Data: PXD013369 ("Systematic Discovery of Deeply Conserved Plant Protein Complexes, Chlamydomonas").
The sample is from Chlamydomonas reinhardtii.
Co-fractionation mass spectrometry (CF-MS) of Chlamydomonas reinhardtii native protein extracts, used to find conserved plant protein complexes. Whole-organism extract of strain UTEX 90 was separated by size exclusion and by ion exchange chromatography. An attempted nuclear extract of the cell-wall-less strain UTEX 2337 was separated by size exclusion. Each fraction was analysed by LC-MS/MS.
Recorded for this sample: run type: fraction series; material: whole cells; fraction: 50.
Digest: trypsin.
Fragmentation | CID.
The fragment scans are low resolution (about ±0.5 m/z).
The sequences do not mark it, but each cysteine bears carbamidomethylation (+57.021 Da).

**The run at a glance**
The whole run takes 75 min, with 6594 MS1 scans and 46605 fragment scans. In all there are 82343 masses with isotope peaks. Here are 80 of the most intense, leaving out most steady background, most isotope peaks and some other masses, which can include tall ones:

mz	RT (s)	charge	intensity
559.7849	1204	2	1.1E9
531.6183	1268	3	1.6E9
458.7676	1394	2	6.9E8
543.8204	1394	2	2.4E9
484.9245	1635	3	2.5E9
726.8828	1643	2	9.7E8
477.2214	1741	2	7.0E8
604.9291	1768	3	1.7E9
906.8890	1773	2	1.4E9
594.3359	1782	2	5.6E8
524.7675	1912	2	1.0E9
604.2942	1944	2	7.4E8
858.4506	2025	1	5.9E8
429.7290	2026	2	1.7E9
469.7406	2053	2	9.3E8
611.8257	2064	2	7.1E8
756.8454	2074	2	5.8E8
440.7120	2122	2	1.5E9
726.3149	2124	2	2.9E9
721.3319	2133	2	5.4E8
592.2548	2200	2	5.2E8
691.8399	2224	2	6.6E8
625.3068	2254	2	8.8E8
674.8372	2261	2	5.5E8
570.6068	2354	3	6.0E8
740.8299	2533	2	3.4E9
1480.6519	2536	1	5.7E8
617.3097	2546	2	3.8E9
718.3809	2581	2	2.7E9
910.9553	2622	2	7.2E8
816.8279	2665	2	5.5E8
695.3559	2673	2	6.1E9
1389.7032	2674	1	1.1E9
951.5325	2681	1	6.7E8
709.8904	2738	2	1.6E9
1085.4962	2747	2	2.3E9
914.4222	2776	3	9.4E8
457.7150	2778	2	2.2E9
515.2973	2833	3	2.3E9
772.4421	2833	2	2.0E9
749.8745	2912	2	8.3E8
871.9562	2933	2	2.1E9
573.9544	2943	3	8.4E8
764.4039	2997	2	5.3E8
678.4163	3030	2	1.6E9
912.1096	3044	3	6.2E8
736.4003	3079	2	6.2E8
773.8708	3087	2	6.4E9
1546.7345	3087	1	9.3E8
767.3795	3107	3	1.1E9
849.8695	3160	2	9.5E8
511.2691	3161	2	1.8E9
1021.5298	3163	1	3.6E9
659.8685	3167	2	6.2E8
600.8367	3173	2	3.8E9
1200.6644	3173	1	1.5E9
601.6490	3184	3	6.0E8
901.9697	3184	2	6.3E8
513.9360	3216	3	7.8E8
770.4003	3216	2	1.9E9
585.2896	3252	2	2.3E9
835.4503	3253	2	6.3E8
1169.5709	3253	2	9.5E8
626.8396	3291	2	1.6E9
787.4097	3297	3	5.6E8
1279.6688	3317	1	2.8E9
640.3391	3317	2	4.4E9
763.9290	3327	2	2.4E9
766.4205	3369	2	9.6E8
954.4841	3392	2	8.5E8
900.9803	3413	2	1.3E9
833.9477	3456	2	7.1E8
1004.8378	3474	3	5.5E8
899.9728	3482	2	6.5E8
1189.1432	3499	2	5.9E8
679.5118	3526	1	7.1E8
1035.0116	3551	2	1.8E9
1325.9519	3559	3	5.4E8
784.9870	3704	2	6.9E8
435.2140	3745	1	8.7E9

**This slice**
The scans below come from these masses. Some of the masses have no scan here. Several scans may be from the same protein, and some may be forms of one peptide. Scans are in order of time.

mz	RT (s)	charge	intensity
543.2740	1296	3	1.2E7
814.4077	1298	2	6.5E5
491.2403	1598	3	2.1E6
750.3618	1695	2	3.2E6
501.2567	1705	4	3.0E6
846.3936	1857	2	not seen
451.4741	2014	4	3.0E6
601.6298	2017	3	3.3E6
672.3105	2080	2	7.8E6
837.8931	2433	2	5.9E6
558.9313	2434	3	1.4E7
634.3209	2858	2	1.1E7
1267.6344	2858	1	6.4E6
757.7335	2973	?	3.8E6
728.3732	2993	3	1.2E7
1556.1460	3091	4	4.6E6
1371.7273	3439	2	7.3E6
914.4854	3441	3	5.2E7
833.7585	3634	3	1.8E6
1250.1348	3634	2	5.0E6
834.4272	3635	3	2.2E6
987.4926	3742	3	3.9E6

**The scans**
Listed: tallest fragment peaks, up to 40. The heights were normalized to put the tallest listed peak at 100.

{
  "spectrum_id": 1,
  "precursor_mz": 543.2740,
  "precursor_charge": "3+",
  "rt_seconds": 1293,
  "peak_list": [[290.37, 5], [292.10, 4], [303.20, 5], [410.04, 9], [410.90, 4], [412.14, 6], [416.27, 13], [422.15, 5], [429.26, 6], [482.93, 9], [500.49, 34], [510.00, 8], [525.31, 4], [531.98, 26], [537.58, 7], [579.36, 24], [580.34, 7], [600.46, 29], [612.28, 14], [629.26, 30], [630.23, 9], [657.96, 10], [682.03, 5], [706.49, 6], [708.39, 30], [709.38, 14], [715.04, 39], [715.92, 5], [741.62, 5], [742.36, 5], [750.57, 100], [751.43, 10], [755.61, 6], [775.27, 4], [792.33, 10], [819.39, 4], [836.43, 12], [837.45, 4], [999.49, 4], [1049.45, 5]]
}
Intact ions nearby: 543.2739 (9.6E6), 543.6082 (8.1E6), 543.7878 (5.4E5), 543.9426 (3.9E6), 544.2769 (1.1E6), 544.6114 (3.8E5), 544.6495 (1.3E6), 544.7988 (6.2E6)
Identified fragments: {"y2 +KR": 303.20, "y3 +I": 416.27, "y4 +Y": 579.36, "y4++": 290.37, "y5 +E": 708.39, "y6 +Q": 836.43, "y7 +Y": 999.49, "y7++": 500.49, "y9++ +AE": 600.46, "y10++ +D": 657.96, "y11++ +N": 715.04, "y12++ +A": 750.57, "b4": 429.26, "b6 +AE": 629.26, "b7 +Y": 792.33, "b9 +QE": 1049.45, "b9++": 525.31, "y6-NH3": 819.39, "b4-NH3": 412.14, "b6-NH3": 612.28, "b7-NH3": 775.27, "y4 13C": 580.34, "b6 13C": 630.23, "y5 13C": 709.38, "y6 13C": 837.45}
Proposed peptide: KANDAEYQEYIKR (0.99)
From: Uncharacterized protein (CHLRE_11g478800v5, A0A2K3D8I4)

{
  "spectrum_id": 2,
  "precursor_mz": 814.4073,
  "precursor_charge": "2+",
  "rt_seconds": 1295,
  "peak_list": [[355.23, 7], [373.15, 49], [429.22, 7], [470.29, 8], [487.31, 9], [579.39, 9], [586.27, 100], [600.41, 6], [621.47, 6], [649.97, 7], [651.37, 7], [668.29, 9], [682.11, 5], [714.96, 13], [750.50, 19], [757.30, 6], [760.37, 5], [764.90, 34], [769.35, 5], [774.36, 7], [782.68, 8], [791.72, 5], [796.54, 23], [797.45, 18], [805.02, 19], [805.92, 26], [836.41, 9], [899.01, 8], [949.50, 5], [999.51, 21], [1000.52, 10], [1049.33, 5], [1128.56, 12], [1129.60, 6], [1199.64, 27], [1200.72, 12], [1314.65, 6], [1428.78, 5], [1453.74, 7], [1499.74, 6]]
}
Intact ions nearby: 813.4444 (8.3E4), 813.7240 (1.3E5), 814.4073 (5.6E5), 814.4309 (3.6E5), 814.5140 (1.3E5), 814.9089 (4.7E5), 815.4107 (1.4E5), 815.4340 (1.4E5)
The same neutral mass as scan 1, at another charge and at about the same time. Recurring here: that scan's b4, b9, y4, y6, y7, y9++, y11++ and y12++.
Identified fragments: {"y4": 579.39, "y6 +QE": 836.41, "y7 +Y": 999.51, "y8 +E": 1128.56, "y9 +A": 1199.64, "y9++": 600.41, "y10 +D": 1314.65, "y11 +N": 1428.78, "y11++": 714.96, "y12 +A": 1499.74, "y12++": 750.50, "b4": 429.22, "b9": 1049.33, "b12 +YIK": 1453.74, "b7-H2O": 774.36, "y7 13C": 1000.52, "y8 13C": 1129.60, "y9 13C": 1200.72}
Proposed peptide: KANDAEYQEYIKR (0.99)
From: Uncharacterized protein (CHLRE_11g478800v5, A0A2K3D8I4)

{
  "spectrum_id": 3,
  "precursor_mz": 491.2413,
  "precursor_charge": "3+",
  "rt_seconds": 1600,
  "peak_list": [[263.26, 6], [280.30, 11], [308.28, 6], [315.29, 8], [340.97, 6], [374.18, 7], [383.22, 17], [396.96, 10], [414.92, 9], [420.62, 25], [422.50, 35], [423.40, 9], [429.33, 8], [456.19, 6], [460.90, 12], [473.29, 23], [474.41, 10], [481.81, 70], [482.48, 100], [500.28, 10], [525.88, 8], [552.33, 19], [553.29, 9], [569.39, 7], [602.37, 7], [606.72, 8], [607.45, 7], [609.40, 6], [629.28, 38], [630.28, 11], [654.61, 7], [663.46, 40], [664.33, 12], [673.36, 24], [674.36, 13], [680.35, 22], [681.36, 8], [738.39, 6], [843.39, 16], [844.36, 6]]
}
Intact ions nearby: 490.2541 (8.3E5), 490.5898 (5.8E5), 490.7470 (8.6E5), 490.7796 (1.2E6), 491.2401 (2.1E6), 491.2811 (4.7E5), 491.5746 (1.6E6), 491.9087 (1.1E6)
Relative to scan 2, this peptide measures about 156.10 Da lighter. The peaks in common include that scan's b4. Shifted by that mass: scan 2's y6 to 680.35 (y5 here), y7 to 843.39 (y6 here).
Identified fragments: {"y4": 552.33, "y5 +Q": 680.35, "y6 +Y": 843.39, "y6++": 422.50, "b4": 429.33, "b5 +A": 500.28, "b6 +E": 629.28, "b6++": 315.29, "b7++ +Y": 396.96, "b8++ +Q": 460.90, "b10++ +EY": 606.72, "b11++ +I": 663.46, "y4 13C": 553.29, "b6 13C": 630.28, "y5 13C": 681.36, "y6 13C": 844.36}
Proposed peptide: KANDAEYQEYIK (0.99)
From: Uncharacterized protein (CHLRE_11g478800v5, A0A2K3D8I4)

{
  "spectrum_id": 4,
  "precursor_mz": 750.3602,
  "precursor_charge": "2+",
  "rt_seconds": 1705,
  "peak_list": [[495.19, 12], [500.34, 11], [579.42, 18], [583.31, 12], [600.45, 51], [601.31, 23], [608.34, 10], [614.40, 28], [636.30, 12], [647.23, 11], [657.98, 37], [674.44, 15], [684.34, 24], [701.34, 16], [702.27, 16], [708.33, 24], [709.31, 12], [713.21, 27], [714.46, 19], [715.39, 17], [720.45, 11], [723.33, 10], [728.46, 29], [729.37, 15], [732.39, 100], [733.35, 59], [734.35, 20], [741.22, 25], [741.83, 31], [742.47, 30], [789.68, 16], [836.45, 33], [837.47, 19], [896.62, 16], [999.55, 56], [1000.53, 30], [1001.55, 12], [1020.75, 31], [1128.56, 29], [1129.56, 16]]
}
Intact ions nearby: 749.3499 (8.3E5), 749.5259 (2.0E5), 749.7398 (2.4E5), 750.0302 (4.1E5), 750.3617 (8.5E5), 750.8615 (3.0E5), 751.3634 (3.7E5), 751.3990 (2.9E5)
Against scan 2, this peptide measures about 128.09 Da lighter. Recurring here: that scan's y4, y6, y7, y8 and y9++.
Identified fragments: {"y4": 579.42, "y5 +E": 708.33, "y6 +Q": 836.45, "y7 +Y": 999.55, "y7++": 500.34, "y8 +E": 1128.56, "y9++ +A": 600.45, "y10++ +D": 657.98, "b6-NH3": 647.23, "a6": 636.30, "parent-H2O++": 741.83, "y5 13C": 709.31, "y6 13C": 837.47, "y7 13C": 1000.53, "y8 13C": 1129.56}
Proposed peptide: ANDAEYQEYIKR (0.99)
From: Uncharacterized protein (CHLRE_11g478800v5, A0A2K3D8I4)

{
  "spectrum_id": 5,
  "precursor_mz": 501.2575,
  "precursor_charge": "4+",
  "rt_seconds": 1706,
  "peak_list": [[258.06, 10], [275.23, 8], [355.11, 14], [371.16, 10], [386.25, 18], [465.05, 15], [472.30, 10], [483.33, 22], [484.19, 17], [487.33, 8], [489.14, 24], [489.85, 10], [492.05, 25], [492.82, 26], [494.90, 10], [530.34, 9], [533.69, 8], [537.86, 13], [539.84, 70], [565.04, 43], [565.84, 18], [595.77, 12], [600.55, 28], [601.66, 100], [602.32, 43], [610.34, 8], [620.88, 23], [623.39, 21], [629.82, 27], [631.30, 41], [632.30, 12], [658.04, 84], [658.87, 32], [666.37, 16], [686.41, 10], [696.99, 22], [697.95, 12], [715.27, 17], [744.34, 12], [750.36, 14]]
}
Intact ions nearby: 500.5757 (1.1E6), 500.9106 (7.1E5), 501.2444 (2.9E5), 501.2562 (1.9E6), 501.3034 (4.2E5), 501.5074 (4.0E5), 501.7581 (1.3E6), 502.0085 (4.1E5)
Identified fragments: {"y2 +KK": 275.23, "y5 +QVE": 631.30, "y6 +L": 744.34, "y9++ +MPS": 530.34, "y11++ +AD": 623.39, "y12++ +F": 696.99, "y14+++ +SH": 539.84, "y16+++ +AD": 601.66, "b6": 610.34, "b9++ +FAD": 472.30, "b10++ +M": 537.86, "b12++ +PS": 629.82, "b13++ +L": 686.41, "b14++ +Q": 750.36, "b4 or y3-H2O": 386.25, "y8++ or y12+++": 465.05, "y5 13C": 632.30}
Proposed peptide: AKADSHFADMPSLQVEKK (0.99)
From: Uncharacterized protein (CHLRE_11g478800v5, A0A2K3D8I4)

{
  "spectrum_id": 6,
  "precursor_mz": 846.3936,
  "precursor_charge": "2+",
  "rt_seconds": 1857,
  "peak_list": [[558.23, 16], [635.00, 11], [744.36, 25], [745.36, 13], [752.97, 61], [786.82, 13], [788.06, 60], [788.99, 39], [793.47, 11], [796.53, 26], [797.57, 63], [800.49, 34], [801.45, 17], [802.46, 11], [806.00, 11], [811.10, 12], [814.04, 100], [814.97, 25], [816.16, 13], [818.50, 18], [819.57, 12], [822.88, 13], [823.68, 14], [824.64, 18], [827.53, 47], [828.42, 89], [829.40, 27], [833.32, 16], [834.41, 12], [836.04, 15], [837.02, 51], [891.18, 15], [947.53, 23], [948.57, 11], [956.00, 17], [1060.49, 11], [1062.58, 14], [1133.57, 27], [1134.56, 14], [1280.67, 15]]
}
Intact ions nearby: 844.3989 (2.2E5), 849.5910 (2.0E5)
Identified fragments: {"y7": 800.49, "y8 +M[Oxidation]": 947.53, "y9 +D": 1062.58, "y10 +A": 1133.57, "y11 +F": 1280.67, "y13++ +SH": 752.97, "b5": 558.23, "b7 +AD": 744.36, "parent-H2O++": 837.02, "b7 13C": 745.36, "y7 13C": 801.45, "y8 13C": 948.57, "y10 13C": 1134.56}
Proposed peptide: ADSHFADM[Oxidation]PSLQVEK picked at isotope +1 (0.90)
From: Uncharacterized protein (CHLRE_11g478800v5, A0A2K3D8I4)

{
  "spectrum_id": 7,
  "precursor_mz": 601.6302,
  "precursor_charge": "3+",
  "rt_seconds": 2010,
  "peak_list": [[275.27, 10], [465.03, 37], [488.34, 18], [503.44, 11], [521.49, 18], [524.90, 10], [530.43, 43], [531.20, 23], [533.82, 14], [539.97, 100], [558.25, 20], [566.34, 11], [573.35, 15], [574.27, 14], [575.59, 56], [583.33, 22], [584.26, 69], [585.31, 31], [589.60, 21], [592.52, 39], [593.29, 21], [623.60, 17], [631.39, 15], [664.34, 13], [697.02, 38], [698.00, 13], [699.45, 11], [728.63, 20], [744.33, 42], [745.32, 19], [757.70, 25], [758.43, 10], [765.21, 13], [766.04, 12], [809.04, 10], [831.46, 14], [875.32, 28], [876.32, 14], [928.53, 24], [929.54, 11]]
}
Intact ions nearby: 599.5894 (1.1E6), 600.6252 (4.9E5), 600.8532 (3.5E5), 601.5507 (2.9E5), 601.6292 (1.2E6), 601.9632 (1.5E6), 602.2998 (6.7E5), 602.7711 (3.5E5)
Against scan 5, this peptide measures about 199.13 Da lighter. The peaks in common include scan 5's y2, y5, y11++, y12++ and y14+++.
Identified fragments: {"y2 +KK": 275.27, "y4 +VE": 503.44, "y5 +Q": 631.39, "y7 +SL": 831.46, "y8 +P": 928.53, "y11++ +ADM": 623.60, "y12++ +F": 697.02, "y14++ +SH": 809.04, "y14+++": 539.97, "b5": 558.25, "b7 +AD": 744.33, "b8 +M": 875.32, "y8++ or y12+++": 465.03, "y9-H2O++ or b10-H2O++": 521.49, "y9++ or b10++": 530.43, "b14++ or y13++": 765.21, "b7 13C": 745.32, "b8 13C": 876.32, "y8 13C": 929.54}
Proposed peptide: ADSHFADMPSLQVEKK (0.99)
From: Uncharacterized protein (CHLRE_11g478800v5, A0A2K3D8I4)

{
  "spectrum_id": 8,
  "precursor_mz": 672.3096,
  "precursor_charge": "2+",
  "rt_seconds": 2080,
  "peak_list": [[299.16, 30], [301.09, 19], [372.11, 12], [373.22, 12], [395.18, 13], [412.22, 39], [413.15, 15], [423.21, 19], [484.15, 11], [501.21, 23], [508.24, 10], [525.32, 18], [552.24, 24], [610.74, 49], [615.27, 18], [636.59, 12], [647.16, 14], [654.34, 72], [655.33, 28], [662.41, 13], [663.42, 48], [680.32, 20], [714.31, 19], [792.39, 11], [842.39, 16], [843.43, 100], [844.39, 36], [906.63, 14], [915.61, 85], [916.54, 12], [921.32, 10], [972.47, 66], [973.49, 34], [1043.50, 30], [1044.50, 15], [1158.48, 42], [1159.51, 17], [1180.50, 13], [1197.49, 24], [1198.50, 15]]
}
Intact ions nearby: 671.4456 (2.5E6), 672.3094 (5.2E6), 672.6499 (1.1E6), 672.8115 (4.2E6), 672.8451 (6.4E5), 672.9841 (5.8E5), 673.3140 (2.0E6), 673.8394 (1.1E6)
Relative to scan 3, the neutral mass is about 128.10 Da lighter. Shared peaks include that scan's y4, y5 and y6. Shifted by that mass: that scan's b4 to 301.09 (b3 here), b5 to 372.11 (b4 here), b6 to 501.21 (b5 here).
Identified fragments: {"y3 +YIK": 423.21, "y4 +E": 552.24, "y5 +Q": 680.32, "y6 +Y": 843.43, "y7 +E": 972.47, "y8 +A": 1043.50, "y9 +D": 1158.48, "b3 +AND": 301.09, "b4 +A": 372.11, "b5 +E": 501.21, "b7 +YQ": 792.39, "b8 +E": 921.32, "b10 +YI": 1197.49, "y5-H2O": 662.41, "b5-NH3": 484.15, "b6-NH3": 647.16, "b10-NH3": 1180.50, "parent-H2O++": 663.42, "y6 13C": 844.39, "y7 13C": 973.49, "y8 13C": 1044.50, "y9 13C": 1159.51, "b10 13C": 1198.50}
Proposed peptide: ANDAEYQEYIK (0.99)
From: Uncharacterized protein (CHLRE_11g478800v5, A0A2K3D8I4)

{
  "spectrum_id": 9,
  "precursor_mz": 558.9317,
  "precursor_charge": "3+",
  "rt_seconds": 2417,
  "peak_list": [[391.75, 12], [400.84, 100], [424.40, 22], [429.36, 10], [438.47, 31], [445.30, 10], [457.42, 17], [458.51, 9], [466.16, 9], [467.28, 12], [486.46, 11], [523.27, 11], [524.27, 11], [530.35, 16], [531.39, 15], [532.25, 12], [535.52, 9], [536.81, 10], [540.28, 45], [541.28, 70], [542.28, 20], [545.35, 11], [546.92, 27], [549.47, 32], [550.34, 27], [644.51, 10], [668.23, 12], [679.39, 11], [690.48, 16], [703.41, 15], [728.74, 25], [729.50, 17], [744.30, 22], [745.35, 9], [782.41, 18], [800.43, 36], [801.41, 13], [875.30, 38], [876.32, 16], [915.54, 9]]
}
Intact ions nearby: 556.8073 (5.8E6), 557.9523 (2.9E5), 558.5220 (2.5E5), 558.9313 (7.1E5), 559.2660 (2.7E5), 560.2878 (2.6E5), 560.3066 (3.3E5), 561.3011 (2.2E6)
Relative to scan 7, this peptide measures about 128.10 Da lighter. Recurring here: that scan's b7 and b8. Shifted by that mass: that scan's y7 to 703.41 (y6 here), y8 to 800.43 (y7 here).
Identified fragments: {"y6": 703.41, "y7 +P": 800.43, "y7++": 400.84, "y8++ +M": 466.16, "y14+++": 535.52, "b7": 744.30, "b8 +M": 875.30, "b8++": 438.47, "b10++ +PS": 530.35, "b5-H2O": 540.28, "b8-H2O++": 429.36, "b7 13C": 745.35, "y7 13C": 801.41, "b8 13C": 876.32}
Proposed peptide: ADSHFADMPSLQVEK (0.90)
From: Uncharacterized protein (CHLRE_11g478800v5, A0A2K3D8I4)

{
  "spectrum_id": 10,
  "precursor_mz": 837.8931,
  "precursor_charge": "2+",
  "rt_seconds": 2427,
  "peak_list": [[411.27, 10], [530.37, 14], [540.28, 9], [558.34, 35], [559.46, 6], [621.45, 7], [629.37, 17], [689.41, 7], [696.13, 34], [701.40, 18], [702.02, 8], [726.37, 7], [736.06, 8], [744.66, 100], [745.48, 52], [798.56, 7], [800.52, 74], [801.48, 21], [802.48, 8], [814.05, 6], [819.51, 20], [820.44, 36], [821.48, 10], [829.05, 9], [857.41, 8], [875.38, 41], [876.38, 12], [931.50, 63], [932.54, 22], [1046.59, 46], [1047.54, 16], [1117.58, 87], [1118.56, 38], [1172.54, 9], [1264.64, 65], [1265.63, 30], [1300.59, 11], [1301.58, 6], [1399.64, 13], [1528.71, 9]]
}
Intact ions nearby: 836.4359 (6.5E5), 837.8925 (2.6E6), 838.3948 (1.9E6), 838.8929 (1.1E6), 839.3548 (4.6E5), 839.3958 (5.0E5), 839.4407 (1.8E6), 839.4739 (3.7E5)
Compared with scan 7, the neutral mass is about 128.10 Da lighter. Recurring here: scan 7's b5 and b8. Shifted by that mass: that scan's y8 to 800.52 (y7 here).
Identified fragments: {"y7": 800.52, "y8 +M": 931.50, "y9 +D": 1046.59, "y10 +A": 1117.58, "y11 +F": 1264.64, "y12++ +H": 701.40, "b4": 411.27, "b5 +F": 558.34, "b6 +A": 629.37, "b8 +DM": 875.38, "b11 +PSL": 1172.54, "b12 +Q": 1300.59, "b13 +V": 1399.64, "b14 +E": 1528.71, "y13-H2O++": 736.06, "b5-H2O": 540.28, "b7-H2O": 726.37, "b8-H2O": 857.41, "a5 or b10++": 530.37, "parent-H2O++": 829.05, "y7 13C": 801.48, "b8 13C": 876.38, "y8 13C": 932.54, "y9 13C": 1047.54, "y10 13C": 1118.56, "y11 13C": 1265.63, "b12 13C": 1301.58}
Proposed peptide: ADSHFADMPSLQVEK (0.99)
From: Uncharacterized protein (CHLRE_11g478800v5, A0A2K3D8I4)

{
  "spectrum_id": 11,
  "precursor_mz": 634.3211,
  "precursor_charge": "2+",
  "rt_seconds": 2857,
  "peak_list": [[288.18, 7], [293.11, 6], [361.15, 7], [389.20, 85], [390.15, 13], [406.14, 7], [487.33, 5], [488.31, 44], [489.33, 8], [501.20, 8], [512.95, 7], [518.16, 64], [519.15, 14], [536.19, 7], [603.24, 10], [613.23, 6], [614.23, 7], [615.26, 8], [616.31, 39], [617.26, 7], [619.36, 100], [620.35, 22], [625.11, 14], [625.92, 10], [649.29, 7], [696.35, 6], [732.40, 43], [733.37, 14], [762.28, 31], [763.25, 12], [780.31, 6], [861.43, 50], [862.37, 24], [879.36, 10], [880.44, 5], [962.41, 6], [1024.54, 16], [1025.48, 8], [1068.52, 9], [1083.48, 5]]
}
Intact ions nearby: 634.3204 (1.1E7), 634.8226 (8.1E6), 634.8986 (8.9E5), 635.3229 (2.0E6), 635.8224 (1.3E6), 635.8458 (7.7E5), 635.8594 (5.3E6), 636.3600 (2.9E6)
Identified fragments: {"y2 +LR": 288.18, "y3 +T": 389.20, "y4 +V": 488.31, "y5 +M": 619.36, "y6 +I": 732.40, "y7 +E": 861.43, "y8 +Y": 1024.54, "y8++": 512.95, "b4": 536.19, "b5 +I": 649.29, "b6 +M": 780.31, "b7 +V": 879.36, "b4-H2O": 518.16, "b6-H2O": 762.28, "b8-H2O": 962.41, "parent-H2O++": 625.11, "y4 13C": 489.33, "y5 13C": 620.35, "y6 13C": 733.37, "b7 13C": 880.44, "y8 13C": 1025.48}
Proposed peptide: ENYEIMVTLR (0.99)
From: Uncharacterized protein (CHLRE_11g478800v5, A0A2K3D8I4)

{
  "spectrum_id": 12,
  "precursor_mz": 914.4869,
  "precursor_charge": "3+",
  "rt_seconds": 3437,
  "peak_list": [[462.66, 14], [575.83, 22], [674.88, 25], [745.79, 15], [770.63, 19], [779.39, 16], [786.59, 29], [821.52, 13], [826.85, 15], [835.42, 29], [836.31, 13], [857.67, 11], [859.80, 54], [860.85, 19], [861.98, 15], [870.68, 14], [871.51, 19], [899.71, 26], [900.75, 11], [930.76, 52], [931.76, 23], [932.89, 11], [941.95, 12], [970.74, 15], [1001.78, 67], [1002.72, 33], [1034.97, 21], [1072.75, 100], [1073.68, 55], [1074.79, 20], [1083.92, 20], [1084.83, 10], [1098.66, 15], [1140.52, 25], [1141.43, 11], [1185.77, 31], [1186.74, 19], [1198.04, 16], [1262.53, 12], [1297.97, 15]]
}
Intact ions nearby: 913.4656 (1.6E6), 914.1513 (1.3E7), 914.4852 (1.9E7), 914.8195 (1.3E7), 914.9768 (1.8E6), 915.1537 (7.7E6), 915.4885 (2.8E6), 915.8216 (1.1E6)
Identified fragments: {"y8": 859.80, "y9 +A": 930.76, "y10 +A": 1001.78, "y11 +A": 1072.75, "b7": 786.59, "b8 +I": 899.71, "b9 +A": 970.74, "b10 +Q": 1098.66, "b15++": 835.42, "b16++ +A": 870.68, "b18++ +AA": 941.95, "b21++ +NAV": 1083.92, "b22++ +L": 1140.52, "b23++ +D": 1198.04, "b24++ +E": 1262.53, "b25++ +A": 1297.97, "y12 or y23++": 1185.77, "y8 13C": 860.85, "b8 13C": 900.75, "y9 13C": 931.76, "y10 13C": 1002.72, "y11 13C": 1073.68}
Proposed peptide: LKESNDVIAQLDTQIAAANAVLDEAK picked at isotope +1 (0.70) or LKESNDVIAQLDTQ[Deamidated]IAAANAVLDEAK (0.15) or LKESNDVIAQ[Deamidated]LDTQIAAANAVLDEAK (0.05)
A deamidated peptide is hard to tell from a heavier isotope of the unmodified one.
From: Uncharacterized protein (CHLRE_11g478800v5, A0A2K3D8I4)

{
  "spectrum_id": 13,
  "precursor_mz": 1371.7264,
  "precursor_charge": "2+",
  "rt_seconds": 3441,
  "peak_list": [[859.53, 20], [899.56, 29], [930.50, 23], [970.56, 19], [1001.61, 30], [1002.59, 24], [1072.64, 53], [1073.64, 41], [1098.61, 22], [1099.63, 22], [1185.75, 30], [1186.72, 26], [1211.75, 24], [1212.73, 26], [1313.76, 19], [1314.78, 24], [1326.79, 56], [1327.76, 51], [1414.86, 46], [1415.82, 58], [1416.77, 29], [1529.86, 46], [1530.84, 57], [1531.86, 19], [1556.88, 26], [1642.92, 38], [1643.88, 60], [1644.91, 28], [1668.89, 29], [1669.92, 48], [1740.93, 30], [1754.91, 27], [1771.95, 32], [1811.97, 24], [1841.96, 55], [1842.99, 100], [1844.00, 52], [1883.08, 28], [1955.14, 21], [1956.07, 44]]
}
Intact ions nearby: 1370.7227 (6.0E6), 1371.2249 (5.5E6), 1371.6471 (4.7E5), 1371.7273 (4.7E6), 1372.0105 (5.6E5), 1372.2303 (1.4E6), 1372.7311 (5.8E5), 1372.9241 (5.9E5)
Identified fragments: {"y8": 859.53, "y9 +A": 930.50, "y10 +A": 1001.61, "y11 +A": 1072.64, "y12 +I": 1185.75, "y13 +Q": 1313.76, "y14 +T": 1414.86, "y15 +D": 1529.86, "y16 +L": 1642.92, "y17 +Q[Deamidated]": 1771.95, "y18 +A": 1842.99, "y19 +I": 1956.07, "y25++": 1314.78, "b8": 899.56, "b9 +A": 970.56, "b10 +Q[Deamidated]": 1099.63, "b11 +L": 1212.73, "b14 +DTQ": 1556.88, "b15 +I": 1669.92, "b16 +A": 1740.93, "b17 +A": 1811.97, "b18 +A": 1883.08, "y17-NH3": 1754.91, "y10 13C": 1002.59, "y11 13C": 1073.64, "y12 13C": 1186.72, "y18 13C": 1844.00}
Proposed peptide: LKESNDVIAQ[Deamidated]LDTQIAAANAVLDEAK picked at isotope +1 (0.55) or LKESNDVIAQLDTQ[Deamidated]IAAANAVLDEAK picked at isotope +1 (0.30)
From: Uncharacterized protein (CHLRE_11g478800v5, A0A2K3D8I4)

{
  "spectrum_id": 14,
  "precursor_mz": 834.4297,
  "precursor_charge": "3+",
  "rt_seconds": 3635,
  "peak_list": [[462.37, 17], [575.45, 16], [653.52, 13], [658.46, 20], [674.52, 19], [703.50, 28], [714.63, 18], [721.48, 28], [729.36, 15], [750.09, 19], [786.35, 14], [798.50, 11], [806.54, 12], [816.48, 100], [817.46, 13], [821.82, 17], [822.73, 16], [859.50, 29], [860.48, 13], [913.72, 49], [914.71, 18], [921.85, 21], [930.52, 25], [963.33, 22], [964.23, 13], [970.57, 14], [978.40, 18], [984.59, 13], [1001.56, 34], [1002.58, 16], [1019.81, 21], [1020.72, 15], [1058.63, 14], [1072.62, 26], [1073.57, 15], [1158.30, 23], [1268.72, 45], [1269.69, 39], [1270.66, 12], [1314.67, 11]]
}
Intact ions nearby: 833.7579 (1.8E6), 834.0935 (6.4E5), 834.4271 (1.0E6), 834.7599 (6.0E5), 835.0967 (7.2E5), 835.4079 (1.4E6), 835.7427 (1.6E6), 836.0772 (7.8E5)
Identified fragments: {"y4": 462.37, "y5 +L": 575.45, "y6 +V": 674.52, "y8 +NA": 859.50, "y9 +A": 930.52, "y10 +A": 1001.56, "y11 +A": 1072.62, "y18++": 921.85, "y19++ +I": 978.40, "b6": 658.46, "b7 +A": 729.36, "b9 +QL": 970.57, "b12 +DTQ": 1314.67, "b13++ +I": 714.63, "b14++ +A": 750.09, "b18++": 913.72, "b19++ +V": 963.33, "b20++ +L": 1019.81, "y10-NH3": 984.59, "y8 13C": 860.48, "y10 13C": 1002.58, "y11 13C": 1073.57}
Proposed peptide: ESNDVIAQLDTQIAAANAVLDEAK picked at isotope +2 (0.95)
From: Uncharacterized protein (CHLRE_11g478800v5, A0A2K3D8I4)

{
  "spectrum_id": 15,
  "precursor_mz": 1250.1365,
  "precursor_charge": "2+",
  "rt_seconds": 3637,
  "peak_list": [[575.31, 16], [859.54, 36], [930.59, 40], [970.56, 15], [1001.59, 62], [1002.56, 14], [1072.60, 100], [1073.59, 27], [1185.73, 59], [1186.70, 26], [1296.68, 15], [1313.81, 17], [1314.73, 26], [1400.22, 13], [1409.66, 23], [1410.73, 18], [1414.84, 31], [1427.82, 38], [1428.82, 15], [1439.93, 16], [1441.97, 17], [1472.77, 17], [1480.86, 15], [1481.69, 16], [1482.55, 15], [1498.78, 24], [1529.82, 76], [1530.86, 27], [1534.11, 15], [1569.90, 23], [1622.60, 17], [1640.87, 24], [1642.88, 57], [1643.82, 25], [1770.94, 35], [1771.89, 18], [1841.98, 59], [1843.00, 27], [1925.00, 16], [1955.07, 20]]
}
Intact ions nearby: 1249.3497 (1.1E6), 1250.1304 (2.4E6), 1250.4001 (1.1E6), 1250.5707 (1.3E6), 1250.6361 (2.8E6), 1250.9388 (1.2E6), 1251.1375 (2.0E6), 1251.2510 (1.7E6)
Identified fragments: {"y5": 575.31, "y8 +NAV": 859.54, "y9 +A": 930.59, "y10 +A": 1001.59, "y11 +A": 1072.60, "y12 +I": 1185.73, "y13 +Q": 1313.81, "y14 +T": 1414.84, "y15 +D": 1529.82, "y16 +L": 1642.88, "y17 +Q": 1770.94, "y18 +A": 1841.98, "y19 +I": 1955.07, "b9": 970.56, "b12 +DTQ": 1314.73, "b13 +I": 1427.82, "b14 +A": 1498.78, "b15 +A": 1569.90, "b16 +A": 1640.87, "b19 +NAV": 1925.00, "b12-H2O": 1296.68, "b13-H2O": 1409.66, "b14-H2O": 1480.86, "b14-NH3": 1481.69, "y10 13C": 1002.56, "y11 13C": 1073.59, "b13 13C": 1428.82, "b14-NH3 13C": 1482.55, "y15 13C": 1530.86, "y16 13C": 1643.82, "y17 13C": 1771.89, "y18 13C": 1843.00}
Proposed peptide: ESNDVIAQLDTQIAAANAVLDEAK (0.99)
From: Uncharacterized protein (CHLRE_11g478800v5, A0A2K3D8I4)

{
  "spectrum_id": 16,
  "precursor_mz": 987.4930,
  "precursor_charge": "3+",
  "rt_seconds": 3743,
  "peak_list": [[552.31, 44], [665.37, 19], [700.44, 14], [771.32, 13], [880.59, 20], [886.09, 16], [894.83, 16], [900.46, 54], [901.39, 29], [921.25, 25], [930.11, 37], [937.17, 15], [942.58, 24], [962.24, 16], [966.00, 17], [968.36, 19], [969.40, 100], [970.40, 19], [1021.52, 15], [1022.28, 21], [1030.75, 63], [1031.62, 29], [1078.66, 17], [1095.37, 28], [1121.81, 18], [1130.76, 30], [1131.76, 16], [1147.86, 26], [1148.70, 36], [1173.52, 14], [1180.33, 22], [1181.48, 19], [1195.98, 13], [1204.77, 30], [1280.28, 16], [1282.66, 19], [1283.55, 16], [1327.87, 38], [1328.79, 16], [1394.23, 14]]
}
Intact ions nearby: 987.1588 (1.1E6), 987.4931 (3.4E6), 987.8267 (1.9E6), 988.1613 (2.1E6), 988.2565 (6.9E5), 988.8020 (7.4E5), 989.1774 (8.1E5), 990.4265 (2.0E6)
Identified fragments: {"y4": 552.31, "y5 +L": 665.37, "y8 +DQL": 1021.52, "y10 +TC": 1282.66, "y17++": 1030.75, "y18++ +E": 1095.37, "y19++ +A": 1130.76, "y20++ +V": 1180.33, "b8": 771.32, "b9 +E": 900.46, "b22++": 1204.77, "b24-H2O++": 1327.87, "b7 or b14-H2O++": 700.44, "b9 13C": 901.39, "y10 13C": 1283.55}
Proposed peptide: AIMGDIVAEPFSGEIFTCDQLLTYLR picked at isotope +1 (0.90)
From: Uncharacterized protein (CHLRE_11g478800v5, A0A2K3D8I4)

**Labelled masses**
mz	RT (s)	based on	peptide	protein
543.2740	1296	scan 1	KANDAEYQEYIKR	Uncharacterized protein (A0A2K3D8I4)
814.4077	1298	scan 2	KANDAEYQEYIKR	Uncharacterized protein (A0A2K3D8I4)
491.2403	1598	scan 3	KANDAEYQEYIK	Uncharacterized protein (A0A2K3D8I4)
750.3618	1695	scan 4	ANDAEYQEYIKR	Uncharacterized protein (A0A2K3D8I4)
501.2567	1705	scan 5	AKADSHFADMPSLQVEKK	Uncharacterized protein (A0A2K3D8I4)
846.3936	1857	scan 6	ADSHFADM[Oxidation]PSLQVEK picked at isotope +1	Uncharacterized protein (A0A2K3D8I4)
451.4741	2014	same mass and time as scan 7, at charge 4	ADSHFADMPSLQVEKK	Uncharacterized protein (A0A2K3D8I4)
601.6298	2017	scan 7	ADSHFADMPSLQVEKK	Uncharacterized protein (A0A2K3D8I4)
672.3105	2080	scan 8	ANDAEYQEYIK	Uncharacterized protein (A0A2K3D8I4)
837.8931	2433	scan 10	ADSHFADMPSLQVEK	Uncharacterized protein (A0A2K3D8I4)
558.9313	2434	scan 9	ADSHFADMPSLQVEK	Uncharacterized protein (A0A2K3D8I4)
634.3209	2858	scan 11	ENYEIMVTLR	Uncharacterized protein (A0A2K3D8I4)
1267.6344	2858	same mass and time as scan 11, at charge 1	ENYEIMVTLR	Uncharacterized protein (A0A2K3D8I4)
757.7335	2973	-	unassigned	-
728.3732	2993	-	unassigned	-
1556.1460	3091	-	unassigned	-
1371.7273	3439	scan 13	LKESNDVIAQ[Deamidated]LDTQIAAANAVLDEAK picked at isotope +1 (uncertain)	Uncharacterized protein (A0A2K3D8I4)
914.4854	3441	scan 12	LKESNDVIAQLDTQIAAANAVLDEAK picked at isotope +1 (uncertain)	Uncharacterized protein (A0A2K3D8I4)
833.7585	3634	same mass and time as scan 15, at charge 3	ESNDVIAQLDTQIAAANAVLDEAK	Uncharacterized protein (A0A2K3D8I4)
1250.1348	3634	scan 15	ESNDVIAQLDTQIAAANAVLDEAK	Uncharacterized protein (A0A2K3D8I4)
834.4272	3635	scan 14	ESNDVIAQLDTQIAAANAVLDEAK picked at isotope +2	Uncharacterized protein (A0A2K3D8I4)
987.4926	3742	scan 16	AIMGDIVAEPFSGEIFTCDQLLTYLR picked at isotope +1	Uncharacterized protein (A0A2K3D8I4)

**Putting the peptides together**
- Scans 1, 2, 3, 4, 5, 6, 7, 8, 9, 10, 11, 12, 13, 14, 15 and 16: 11 peptides of Uncharacterized protein (CHLRE_11g478800v5, A0A2K3D8I4). These scans cover residues 211-264, 272-284 and 320-345 of its 678 residues.